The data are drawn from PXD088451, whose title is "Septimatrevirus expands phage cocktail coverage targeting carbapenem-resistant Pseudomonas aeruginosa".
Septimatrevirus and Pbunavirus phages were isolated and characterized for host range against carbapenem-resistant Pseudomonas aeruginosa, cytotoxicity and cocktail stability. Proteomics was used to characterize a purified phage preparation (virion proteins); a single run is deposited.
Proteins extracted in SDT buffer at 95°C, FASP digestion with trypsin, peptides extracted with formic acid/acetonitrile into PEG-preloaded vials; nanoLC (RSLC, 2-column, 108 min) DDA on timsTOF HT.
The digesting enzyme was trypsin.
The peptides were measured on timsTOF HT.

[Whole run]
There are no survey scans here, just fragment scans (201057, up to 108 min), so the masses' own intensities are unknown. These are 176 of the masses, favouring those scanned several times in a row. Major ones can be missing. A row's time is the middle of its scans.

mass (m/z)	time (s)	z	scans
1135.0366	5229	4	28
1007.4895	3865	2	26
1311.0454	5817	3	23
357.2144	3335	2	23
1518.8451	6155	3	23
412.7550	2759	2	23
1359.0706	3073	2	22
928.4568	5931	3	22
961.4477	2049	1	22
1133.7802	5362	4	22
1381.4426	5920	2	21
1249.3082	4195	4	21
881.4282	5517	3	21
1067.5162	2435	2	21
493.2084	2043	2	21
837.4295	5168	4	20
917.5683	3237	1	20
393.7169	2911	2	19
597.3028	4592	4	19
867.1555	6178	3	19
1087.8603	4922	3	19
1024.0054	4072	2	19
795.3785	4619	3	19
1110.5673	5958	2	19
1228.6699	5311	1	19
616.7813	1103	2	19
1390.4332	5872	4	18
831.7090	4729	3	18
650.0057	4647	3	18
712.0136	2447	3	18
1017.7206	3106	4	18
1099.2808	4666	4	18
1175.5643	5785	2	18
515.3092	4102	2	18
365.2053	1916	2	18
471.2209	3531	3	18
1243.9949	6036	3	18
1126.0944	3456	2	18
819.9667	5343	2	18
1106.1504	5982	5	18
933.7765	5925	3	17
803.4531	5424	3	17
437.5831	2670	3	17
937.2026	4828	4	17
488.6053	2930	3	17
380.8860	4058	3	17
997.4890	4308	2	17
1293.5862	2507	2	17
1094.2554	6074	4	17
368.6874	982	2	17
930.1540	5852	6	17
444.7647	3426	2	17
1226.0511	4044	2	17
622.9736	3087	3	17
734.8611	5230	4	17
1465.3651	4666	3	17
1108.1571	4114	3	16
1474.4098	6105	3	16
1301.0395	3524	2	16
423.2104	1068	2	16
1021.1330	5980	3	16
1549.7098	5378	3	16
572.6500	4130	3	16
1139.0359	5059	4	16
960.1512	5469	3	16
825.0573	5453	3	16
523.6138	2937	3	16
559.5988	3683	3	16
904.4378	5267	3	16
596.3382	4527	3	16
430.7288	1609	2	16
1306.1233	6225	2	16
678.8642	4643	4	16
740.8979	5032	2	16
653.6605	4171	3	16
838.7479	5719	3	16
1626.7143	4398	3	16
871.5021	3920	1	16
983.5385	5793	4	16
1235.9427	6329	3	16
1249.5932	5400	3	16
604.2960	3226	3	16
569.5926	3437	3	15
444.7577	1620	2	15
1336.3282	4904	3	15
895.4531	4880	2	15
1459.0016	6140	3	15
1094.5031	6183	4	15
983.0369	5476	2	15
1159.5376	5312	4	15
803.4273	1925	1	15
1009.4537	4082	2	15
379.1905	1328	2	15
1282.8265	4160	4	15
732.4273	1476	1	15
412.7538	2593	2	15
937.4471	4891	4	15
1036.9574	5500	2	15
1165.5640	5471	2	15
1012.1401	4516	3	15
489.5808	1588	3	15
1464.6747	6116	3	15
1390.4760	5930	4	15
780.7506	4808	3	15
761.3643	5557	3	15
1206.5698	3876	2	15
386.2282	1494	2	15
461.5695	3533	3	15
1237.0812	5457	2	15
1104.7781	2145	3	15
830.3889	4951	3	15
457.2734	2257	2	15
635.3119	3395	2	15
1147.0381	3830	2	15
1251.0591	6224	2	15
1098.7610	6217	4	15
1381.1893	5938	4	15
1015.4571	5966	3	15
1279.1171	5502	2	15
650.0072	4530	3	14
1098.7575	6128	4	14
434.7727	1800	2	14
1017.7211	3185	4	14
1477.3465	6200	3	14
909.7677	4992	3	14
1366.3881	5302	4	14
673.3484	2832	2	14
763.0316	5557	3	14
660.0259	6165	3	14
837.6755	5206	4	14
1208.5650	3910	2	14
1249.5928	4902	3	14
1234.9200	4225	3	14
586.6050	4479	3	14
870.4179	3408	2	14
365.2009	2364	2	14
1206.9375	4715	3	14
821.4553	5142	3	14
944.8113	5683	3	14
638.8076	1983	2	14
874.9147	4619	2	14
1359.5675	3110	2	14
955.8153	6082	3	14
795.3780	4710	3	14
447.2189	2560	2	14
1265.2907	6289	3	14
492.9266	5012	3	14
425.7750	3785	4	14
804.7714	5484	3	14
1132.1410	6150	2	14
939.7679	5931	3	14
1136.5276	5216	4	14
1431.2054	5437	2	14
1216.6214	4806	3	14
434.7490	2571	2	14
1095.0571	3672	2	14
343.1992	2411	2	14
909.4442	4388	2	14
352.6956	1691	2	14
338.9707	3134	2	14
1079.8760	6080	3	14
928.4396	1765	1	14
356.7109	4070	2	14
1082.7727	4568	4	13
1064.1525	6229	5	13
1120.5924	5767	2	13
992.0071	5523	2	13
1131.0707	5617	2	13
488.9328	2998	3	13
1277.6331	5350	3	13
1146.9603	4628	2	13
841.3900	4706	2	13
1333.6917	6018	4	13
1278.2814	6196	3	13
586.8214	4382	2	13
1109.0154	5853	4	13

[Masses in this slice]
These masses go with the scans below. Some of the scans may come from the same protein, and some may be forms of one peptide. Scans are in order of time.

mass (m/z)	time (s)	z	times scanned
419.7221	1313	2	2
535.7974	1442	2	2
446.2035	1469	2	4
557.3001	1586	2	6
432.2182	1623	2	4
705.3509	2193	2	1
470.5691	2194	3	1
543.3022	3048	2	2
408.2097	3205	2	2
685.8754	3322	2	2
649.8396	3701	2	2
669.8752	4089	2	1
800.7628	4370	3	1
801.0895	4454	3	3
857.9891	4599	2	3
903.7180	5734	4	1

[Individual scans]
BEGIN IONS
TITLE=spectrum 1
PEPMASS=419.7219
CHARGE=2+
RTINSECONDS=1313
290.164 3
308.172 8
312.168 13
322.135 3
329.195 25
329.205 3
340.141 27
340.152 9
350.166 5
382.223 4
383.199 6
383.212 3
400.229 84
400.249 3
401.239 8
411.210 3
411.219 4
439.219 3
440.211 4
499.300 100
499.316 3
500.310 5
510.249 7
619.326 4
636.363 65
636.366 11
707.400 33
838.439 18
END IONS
Plausible peptides: {"MAHVAPGR": "99%"}
What each peak is:
308.172: internal AHV
312.168: y3-NH3
322.135: b3-H2O
329.195: y3
340.141: b3
382.223: y4-H2O
383.199: y4-NH3
400.229: y4
411.210: precursor-NH3^2
411.219: a4
439.219: b4
499.300: y5
510.249: b5
619.326: y6-NH3
636.363: y6
707.400: y7
838.439: precursor

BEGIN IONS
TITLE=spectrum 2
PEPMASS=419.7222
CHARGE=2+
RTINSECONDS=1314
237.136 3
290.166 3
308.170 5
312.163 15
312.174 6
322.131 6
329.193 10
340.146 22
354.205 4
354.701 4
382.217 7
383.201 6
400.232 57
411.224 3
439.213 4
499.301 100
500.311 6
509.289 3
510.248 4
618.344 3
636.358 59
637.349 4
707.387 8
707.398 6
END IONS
Same precursor as scan 1 and at about the same time. Recurring here: that scan's b3, b4, b5, y3, y4, y5, y6 and y7.
Plausible peptides: {"MAHVAPGR": "99%"}
What each peak is:
237.136: internal HV
308.170: internal AHV
312.163: y3-NH3
322.131: b3-H2O
329.193: y3
340.146: b3
354.205: y7^2
383.201: y4-NH3
400.232: y4
439.213: b4
499.301: y5
510.248: b5
636.358: y6
707.398: y7

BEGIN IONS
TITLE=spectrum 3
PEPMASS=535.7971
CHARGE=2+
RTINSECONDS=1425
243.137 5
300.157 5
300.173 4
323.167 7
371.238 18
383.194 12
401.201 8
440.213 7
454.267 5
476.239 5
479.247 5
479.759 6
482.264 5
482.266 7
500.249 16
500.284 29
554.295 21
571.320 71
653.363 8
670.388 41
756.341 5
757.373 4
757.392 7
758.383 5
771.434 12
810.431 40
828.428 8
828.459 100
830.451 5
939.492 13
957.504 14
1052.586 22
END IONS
Plausible peptides: none found

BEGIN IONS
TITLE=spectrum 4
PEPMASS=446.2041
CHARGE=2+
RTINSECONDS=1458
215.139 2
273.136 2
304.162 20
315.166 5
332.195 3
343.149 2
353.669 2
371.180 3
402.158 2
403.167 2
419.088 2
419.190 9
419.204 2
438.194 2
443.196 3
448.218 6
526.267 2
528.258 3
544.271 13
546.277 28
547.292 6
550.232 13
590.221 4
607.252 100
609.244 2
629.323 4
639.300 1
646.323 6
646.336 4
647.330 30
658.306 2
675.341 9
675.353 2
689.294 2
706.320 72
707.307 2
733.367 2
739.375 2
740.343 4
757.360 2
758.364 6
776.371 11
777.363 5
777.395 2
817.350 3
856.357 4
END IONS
Plausible peptides: {"GQVGMDER": "95%"}
What each peak is:
304.162: y2
403.167: internal VGMD
419.190: y3
550.232: y4
590.221: y5-NH3
607.252: y5
689.294: y6-NH3
706.320: y6
817.350: y7-NH3

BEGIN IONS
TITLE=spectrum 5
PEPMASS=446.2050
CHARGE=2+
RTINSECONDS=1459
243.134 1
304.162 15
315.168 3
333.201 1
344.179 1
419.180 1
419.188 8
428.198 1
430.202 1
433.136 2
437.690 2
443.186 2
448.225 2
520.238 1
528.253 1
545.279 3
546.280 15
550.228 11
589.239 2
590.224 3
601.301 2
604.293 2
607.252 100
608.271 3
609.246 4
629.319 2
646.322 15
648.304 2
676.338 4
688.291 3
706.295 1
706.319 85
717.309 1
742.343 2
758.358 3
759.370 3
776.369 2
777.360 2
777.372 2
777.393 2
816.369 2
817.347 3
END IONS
Same precursor as scan 4 and at about the same time. Shared peaks include scan 4's y2, y3, y4, y5 and y6.
Plausible peptides: {"GQVGMDER": "95%"}
What each peak is:
304.162: y2
419.188: y3
433.136: internal GMDE
437.690: precursor-NH3^2
550.228: y4
589.239: y5-H2O
590.224: y5-NH3
607.252: y5
706.319: y6
816.369: y7-H2O
817.347: y7-NH3

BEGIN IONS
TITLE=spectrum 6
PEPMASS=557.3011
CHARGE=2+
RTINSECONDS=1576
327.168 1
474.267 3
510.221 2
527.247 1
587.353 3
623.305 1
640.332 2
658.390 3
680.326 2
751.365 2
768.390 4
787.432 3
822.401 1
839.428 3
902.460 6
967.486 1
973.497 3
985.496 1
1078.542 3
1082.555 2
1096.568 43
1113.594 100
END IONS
Plausible peptides: {"(+27.99)-IANEALADIR": "40%"}
What each peak is:
327.168: b3
474.267: y4
510.221: b5-NH3
527.247: b5
587.353: y5
623.305: b6-NH3
640.332: b6
658.390: y6
787.432: y7
1113.594: precursor

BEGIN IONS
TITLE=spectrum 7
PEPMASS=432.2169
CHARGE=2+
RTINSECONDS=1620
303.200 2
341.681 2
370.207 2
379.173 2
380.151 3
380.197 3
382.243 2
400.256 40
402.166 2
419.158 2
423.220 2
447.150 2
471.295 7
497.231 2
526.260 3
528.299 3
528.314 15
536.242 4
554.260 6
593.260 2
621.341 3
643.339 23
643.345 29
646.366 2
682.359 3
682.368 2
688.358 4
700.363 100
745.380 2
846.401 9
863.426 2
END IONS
Plausible peptides: {"YGDGAPGVK": "99%"}
What each peak is:
303.200: y3
341.681: y8-H2O^2
382.243: y4-H2O
400.256: y4
471.295: y5
528.314: y6
643.339: y7
682.359: y8-H2O
700.363: y8
863.426: precursor

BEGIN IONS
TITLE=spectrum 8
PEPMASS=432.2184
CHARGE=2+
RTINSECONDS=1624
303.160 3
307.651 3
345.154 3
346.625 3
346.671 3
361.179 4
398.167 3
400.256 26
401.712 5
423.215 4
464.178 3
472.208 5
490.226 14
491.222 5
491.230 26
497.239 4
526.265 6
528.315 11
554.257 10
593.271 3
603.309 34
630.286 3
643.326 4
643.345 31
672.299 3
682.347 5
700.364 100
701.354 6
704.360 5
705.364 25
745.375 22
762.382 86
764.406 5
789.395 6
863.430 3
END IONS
The same precursor as scan 7 and at about the same time. The peaks in common include that scan's y4, y6, y7 and y8.
Plausible peptides: {"YGDGAPGVK": "98%"}
What each peak is:
400.256: y4
423.215: precursor-H2O^2
464.178: b5
528.315: y6
643.345: y7
682.347: y8-H2O
700.364: y8
863.430: precursor

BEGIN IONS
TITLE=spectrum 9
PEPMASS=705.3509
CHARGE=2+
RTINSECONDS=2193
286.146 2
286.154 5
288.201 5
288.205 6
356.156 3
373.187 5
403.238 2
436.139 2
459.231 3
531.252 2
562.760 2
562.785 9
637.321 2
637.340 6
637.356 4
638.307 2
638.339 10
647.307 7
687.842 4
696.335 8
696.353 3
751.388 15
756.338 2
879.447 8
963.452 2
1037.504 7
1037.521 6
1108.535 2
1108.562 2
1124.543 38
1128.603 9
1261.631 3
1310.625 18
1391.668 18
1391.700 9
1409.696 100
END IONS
Plausible peptides: {"VWSGTQNPHDLR": "99%"}
What each peak is:
286.154: b2
288.201: y2
373.187: b3
403.238: y3
531.252: b5
562.785: y10^2
637.340: y5
647.307: y11-NH3^2
696.353: precursor-H2O^2
751.388: y6
756.338: b7-NH3
879.447: y7
963.452: y8-NH3
1037.504: y9
1124.543: y10
1310.625: y11
1409.696: precursor

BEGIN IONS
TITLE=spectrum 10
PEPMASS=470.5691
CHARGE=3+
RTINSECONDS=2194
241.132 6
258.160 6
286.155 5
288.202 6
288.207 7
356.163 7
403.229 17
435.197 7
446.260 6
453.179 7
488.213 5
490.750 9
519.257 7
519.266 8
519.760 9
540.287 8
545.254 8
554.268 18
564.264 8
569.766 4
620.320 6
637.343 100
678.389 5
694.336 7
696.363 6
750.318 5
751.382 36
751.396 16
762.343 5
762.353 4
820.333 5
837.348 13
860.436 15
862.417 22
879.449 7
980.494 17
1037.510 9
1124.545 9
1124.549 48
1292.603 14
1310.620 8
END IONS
The same neutral mass as scan 9, at another charge and at about the same time. Shared peaks include scan 9's y2, y3, y5, y6, y7, y9, y10 and y11.
Plausible peptides: {"VWSGTQNPHDLR": "99%"}
What each peak is:
258.160: a2
286.155: b2
288.202: y2
403.229: y3
490.750: y8^2
519.257: y9^2
519.760: y9^2 iso1
540.287: y4
554.268: y10-NH3^2
620.320: y5-NH3
637.343: y5
751.382: y6
862.417: y7-NH3
879.449: y7
980.494: y8
1037.510: y9
1124.545: y10
1292.603: y11-H2O
1310.620: y11

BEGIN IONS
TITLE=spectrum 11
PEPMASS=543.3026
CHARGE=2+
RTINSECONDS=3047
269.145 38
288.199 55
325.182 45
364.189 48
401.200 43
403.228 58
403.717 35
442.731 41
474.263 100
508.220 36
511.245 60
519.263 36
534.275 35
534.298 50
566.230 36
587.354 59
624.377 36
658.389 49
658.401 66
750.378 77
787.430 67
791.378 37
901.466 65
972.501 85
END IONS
Plausible peptides: {"IANEALADIR": "99%"}
What each peak is:
288.199: y2
403.228: y3
442.731: y8-NH3^2
474.263: y4
534.298: precursor-H2O^2
587.354: y5
658.389: y6
787.430: y7
901.466: y8
972.501: y9

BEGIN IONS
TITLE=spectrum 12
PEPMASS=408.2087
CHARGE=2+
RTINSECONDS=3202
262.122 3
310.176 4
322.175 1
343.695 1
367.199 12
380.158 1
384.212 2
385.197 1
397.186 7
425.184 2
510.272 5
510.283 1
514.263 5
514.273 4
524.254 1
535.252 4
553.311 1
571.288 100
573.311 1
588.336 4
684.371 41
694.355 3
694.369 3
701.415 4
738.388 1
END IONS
Plausible peptides: {"MIGFGYK": "99%"}
What each peak is:
310.176: y2
367.199: y3
425.184: internal GFGY
514.263: y4
571.288: y5
684.371: y6

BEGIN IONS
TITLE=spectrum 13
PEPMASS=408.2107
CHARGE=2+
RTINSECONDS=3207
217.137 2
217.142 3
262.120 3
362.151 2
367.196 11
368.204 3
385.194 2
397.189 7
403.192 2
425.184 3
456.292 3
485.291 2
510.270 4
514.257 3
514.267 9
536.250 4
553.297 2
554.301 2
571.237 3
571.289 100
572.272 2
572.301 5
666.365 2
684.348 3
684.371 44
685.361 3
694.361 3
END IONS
The same precursor as scan 12 and at about the same time. Shared peaks include scan 12's y3, y4, y5 and y6.
Plausible peptides: {"MIGFGYK": "99%"}
What each peak is:
217.137: a2
262.120: internal GFG
367.196: y3
425.184: internal GFGY
514.267: y4
571.289: y5
684.371: y6

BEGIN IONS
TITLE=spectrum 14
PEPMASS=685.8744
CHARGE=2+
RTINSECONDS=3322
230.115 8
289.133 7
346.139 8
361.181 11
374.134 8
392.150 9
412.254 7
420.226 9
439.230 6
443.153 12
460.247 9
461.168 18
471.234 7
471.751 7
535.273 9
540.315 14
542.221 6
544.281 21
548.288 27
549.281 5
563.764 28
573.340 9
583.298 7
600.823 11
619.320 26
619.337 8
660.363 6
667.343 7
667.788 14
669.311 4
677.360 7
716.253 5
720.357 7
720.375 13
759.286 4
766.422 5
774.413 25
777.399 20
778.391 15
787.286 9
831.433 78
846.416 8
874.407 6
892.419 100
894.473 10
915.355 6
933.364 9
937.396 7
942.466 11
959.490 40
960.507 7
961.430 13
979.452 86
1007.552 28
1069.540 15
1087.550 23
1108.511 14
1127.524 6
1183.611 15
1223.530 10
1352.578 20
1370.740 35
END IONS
Plausible peptides: {"GLLQQGGGSLVGER": "99%"}
What each peak is:
361.181: y3
412.254: b4
460.247: y4
535.273: y11-H2O^2
540.315: b5
544.281: y11^2
573.340: y5
600.823: y12^2
660.363: y6
677.360: precursor-NH3^2
774.413: y8
831.433: y9
894.473: b10-NH3
942.466: y10-NH3
959.490: y10
1069.540: y11-H2O
1087.550: y11
1183.611: y12-NH3
1370.740: precursor

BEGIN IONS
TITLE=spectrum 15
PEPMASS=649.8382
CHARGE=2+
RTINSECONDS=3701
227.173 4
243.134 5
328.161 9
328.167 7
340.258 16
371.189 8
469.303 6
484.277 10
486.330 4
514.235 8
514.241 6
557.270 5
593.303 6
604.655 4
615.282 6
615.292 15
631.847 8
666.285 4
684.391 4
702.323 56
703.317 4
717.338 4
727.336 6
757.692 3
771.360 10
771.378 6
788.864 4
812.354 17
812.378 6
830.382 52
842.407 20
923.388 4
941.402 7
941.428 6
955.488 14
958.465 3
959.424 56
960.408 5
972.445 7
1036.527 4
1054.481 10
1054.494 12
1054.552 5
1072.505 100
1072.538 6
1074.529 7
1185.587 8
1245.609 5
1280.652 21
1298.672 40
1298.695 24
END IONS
Plausible peptides: {"LILEQSTWTAH": "99%"}
What each peak is:
227.173: b2
243.134: internal LE
328.161: y3
340.258: b3
469.303: b4
484.277: internal ILEQ
514.241: y4
593.303: y10^2
615.292: y5
684.391: b6
702.323: y6
812.378: y7-H2O
830.382: y7
941.402: y8-H2O
959.424: y8
1054.494: y9-H2O
1054.552: b9-H2O
1072.505: y9
1185.587: y10
1298.672: precursor

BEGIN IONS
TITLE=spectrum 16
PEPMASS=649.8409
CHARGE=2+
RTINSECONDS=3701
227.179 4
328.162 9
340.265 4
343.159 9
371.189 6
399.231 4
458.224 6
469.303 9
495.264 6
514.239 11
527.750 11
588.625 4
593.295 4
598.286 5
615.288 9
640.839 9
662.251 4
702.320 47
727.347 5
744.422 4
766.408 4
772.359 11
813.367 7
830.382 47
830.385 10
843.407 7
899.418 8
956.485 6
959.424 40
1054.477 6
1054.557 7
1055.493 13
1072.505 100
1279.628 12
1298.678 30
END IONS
The same precursor as scan 15 and at about the same time. The peaks in common include that scan's y3, y4, y5, y6, y7, y8, y9 and y10^2.
Plausible peptides: {"LILEQSTWTAH": "99%"}
What each peak is:
227.179: b2
328.162: y3
340.265: b3
458.224: internal LEQS
469.303: b4
514.239: y4
527.750: y9-H2O^2
593.295: y10^2
615.288: y5
640.839: precursor-H2O^2
702.320: y6
830.382: y7
959.424: y8
1054.557: b9-H2O
1055.493: y9-NH3
1072.505: y9
1298.678: precursor

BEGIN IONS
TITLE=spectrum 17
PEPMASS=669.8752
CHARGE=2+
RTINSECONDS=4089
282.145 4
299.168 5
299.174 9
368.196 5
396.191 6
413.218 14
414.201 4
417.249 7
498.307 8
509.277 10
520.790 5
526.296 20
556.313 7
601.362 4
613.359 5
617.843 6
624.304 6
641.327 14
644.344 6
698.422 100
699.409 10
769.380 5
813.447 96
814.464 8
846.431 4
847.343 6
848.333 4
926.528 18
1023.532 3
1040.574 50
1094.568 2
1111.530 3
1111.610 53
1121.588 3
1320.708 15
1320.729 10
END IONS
Plausible peptides: {"NLANIDPALIER": "99%"}
What each peak is:
282.145: b3-NH3
299.174: b3
396.191: b4-NH3
413.218: b4
414.201: internal ANID
417.249: y3
498.307: a5
509.277: b5-NH3
520.790: y9^2
526.296: b5
556.313: y10^2
601.362: y5
624.304: b6-NH3
641.327: b6
698.422: y6
813.447: y7
926.528: y8
1023.532: y9-NH3
1040.574: y9
1094.568: y10-NH3
1111.610: y10

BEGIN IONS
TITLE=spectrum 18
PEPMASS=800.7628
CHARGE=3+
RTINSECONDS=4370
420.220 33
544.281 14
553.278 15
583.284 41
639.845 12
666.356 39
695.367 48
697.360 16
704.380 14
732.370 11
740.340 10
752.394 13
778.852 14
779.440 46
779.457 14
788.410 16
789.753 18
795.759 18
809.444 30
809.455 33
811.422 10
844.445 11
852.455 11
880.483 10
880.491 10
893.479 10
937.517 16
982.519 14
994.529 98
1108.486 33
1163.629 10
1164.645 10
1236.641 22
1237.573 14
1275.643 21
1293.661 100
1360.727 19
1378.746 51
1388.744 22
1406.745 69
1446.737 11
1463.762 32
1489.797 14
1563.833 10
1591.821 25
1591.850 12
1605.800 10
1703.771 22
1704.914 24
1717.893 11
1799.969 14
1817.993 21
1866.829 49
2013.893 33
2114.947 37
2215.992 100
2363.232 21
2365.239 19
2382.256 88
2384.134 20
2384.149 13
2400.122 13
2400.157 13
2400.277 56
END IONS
Plausible peptides: {"TTHNVLIGGTGANGLGGALLYSGTR": "99%"}
What each peak is:
420.220: y4
553.278: b5
583.284: y5
639.845: y13^2
666.356: b6
695.367: b15-NH3^2
752.394: b17-NH3^2
779.440: b7
809.455: y7
811.422: y18^2
844.445: b19-NH3^2
880.491: y8
893.479: b9
937.517: y9
982.519: b21-NH3^2
994.529: b10
1164.645: y12
1236.641: b13
1275.643: b14-H2O
1293.661: b14
1378.746: a15
1388.744: b15-H2O
1406.745: b15
1446.737: b16-NH3
1463.762: b16
1489.797: y16-H2O
1563.833: a18
1591.821: b18
1704.914: b19
1717.893: y19-NH3
1799.969: b20-H2O
1817.993: b20
2400.277: precursor
Looks chimeric with: AITTFYFEYDSSDLKPEAM(+15.99)R (3+), giving b6 697.360, y14 1703.771, y15 1866.829, y16 2013.893, y17 2114.947, y18 2215.992

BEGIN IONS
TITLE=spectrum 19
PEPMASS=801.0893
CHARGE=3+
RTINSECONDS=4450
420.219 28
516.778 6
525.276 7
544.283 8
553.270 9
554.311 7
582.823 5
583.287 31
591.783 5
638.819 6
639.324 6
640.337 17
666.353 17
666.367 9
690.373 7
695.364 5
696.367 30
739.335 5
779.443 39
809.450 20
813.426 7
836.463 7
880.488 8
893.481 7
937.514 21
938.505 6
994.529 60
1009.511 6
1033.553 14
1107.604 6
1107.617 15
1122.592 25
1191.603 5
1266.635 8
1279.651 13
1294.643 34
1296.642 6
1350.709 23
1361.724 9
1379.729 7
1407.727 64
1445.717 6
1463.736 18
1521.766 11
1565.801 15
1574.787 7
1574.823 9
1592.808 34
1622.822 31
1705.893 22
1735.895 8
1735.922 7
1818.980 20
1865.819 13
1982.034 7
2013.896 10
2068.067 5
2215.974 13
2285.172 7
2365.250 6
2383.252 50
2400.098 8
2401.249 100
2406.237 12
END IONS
Compared with scan 18, the neutral mass is about 0.98 Da heavier. Recurring here: scan 18's b7, b9, b10, y4, y5, y7, y8 and y9. Moved by the same mass: scan 18's b14 to 1294.643, b15 to 1407.727, b18 to 1592.808, b19 to 1705.893, b20 to 1818.980.
Plausible peptides: {"TTHNVLIGGTGAN(+0.98)GLGGALLYSGTR": "95%"}
What each peak is:
420.219: y4
525.276: a5
553.270: b5
554.311: y11^2
582.823: y12^2
583.287: y5
638.819: b14-H2O^2
639.324: b14-H2O^2 iso1
640.337: y13^2
666.353: b6
695.364: b15-H2O^2
696.367: y6
779.443: b7
809.450: y7
836.463: b8
880.488: y8
893.481: b9
937.514: y9
994.529: b10
1033.553: b11-H2O
1107.617: y11
1122.592: b12
1279.651: y13
1294.643: b14
1350.709: y14
1379.729: a15
1407.727: b15
1521.766: b17
1565.801: y17
1574.787: b18-H2O
1592.808: b18
1622.822: y18
1705.893: b19
1735.895: y19
1818.980: b20
1982.034: b21
2401.249: precursor

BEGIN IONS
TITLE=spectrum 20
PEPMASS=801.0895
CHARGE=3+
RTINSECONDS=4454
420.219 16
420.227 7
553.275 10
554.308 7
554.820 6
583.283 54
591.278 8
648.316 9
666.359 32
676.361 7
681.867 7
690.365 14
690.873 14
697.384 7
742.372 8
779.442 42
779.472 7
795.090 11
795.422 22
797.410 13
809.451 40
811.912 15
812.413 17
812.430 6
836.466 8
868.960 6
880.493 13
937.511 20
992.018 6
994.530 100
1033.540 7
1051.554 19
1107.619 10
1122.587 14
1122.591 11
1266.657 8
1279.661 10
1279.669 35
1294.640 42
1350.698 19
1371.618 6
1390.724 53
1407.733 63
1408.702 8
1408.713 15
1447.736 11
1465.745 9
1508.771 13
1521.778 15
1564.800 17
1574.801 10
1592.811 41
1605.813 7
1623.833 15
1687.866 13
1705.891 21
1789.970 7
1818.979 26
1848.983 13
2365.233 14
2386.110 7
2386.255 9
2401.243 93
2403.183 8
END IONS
Same precursor as scan 19 and at about the same time. The peaks in common include scan 19's y5, y7, y8, y9, y11, y11^2, y13 and y14.
Plausible peptides: {"TTHNVLIGGTGAN(+0.98)GLGGALLYSGTR": "98%"}
What each peak is:
420.219: y4
553.275: b5
554.308: y11^2
583.283: y5
666.359: b6
779.442: b7
795.090: precursor-H2O^3
795.422: precursor-NH3^3
809.451: y7
811.912: y18^2
812.413: y18^2 iso1
836.466: b8
880.493: y8
937.511: y9
994.530: b10
1033.540: b11-H2O
1051.554: b11
1107.619: y11
1122.591: b12
1279.661: y13
1294.640: b14
1350.698: y14
1407.733: b15
1447.736: b16-NH3
1508.771: y16
1521.778: b17
1564.800: a18
1574.801: b18-H2O
1592.811: b18
1605.813: y18-NH3
1687.866: b19-H2O
1705.891: b19
1818.979: b20
1848.983: y20
2401.243: precursor

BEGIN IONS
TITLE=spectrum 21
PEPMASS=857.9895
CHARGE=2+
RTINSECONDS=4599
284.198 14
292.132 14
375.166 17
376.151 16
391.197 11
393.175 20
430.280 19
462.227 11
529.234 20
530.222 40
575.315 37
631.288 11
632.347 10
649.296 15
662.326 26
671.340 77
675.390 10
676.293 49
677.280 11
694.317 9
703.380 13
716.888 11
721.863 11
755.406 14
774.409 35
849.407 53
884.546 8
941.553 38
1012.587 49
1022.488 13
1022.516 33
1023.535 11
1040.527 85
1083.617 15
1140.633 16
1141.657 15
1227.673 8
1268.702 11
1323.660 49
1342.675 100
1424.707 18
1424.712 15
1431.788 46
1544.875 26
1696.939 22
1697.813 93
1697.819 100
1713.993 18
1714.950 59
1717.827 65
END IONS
Plausible peptides: {"VAIYGAGAAGNQLVAALR": "99%"}
What each peak is:
284.198: b3
292.132: internal YGA
430.280: y4
575.315: b6
632.347: b7
703.380: b8
774.409: b9
884.546: y8
941.553: y9
1012.587: y10
1083.617: y11
1140.633: y12
1268.702: y14
1431.788: y15
1544.875: y16

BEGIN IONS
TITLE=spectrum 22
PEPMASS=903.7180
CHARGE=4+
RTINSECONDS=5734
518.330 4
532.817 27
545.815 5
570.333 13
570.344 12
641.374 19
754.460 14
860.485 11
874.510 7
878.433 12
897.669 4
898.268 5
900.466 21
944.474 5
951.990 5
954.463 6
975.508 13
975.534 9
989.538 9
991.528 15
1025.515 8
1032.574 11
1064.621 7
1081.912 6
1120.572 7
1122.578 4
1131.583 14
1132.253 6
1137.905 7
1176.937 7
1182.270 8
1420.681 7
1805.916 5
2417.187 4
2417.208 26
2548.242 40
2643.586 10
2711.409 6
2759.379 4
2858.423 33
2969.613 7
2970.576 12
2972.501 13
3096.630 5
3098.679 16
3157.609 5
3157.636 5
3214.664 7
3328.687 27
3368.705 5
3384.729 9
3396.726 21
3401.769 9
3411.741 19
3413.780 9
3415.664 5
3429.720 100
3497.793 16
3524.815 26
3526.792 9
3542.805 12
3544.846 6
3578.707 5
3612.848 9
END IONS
Plausible peptides: {"SFYEDPKRPWGVNNVIFPNVGMPNVLAPLQGR": "90%"}
What each peak is:
532.817: y10^2
570.333: y5
641.374: y6
754.460: y7
951.990: b16^2
1025.515: b17^2
1064.621: y10
1420.681: b25-H2O^2
2417.208: b21
2548.242: b22
2759.379: b24
2858.423: b25
2970.576: y27
3214.664: y29
3524.815: y31

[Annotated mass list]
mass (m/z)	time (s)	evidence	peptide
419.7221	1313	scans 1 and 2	MAHVAPGR
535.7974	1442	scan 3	unlabelled
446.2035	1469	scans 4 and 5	GQVGMDER
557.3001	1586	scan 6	(+27.99)-IANEALADIR (only a guess)
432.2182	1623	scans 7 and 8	YGDGAPGVK
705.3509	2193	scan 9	VWSGTQNPHDLR
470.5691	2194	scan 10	VWSGTQNPHDLR
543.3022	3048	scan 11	IANEALADIR
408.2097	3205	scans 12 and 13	MIGFGYK
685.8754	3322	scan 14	GLLQQGGGSLVGER
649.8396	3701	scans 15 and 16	LILEQSTWTAH
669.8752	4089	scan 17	NLANIDPALIER
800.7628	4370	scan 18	TTHNVLIGGTGANGLGGALLYSGTR
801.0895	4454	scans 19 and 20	TTHNVLIGGTGAN(+0.98)GLGGALLYSGTR
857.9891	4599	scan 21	VAIYGAGAAGNQLVAALR
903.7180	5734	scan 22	SFYEDPKRPWGVNNVIFPNVGMPNVLAPLQGR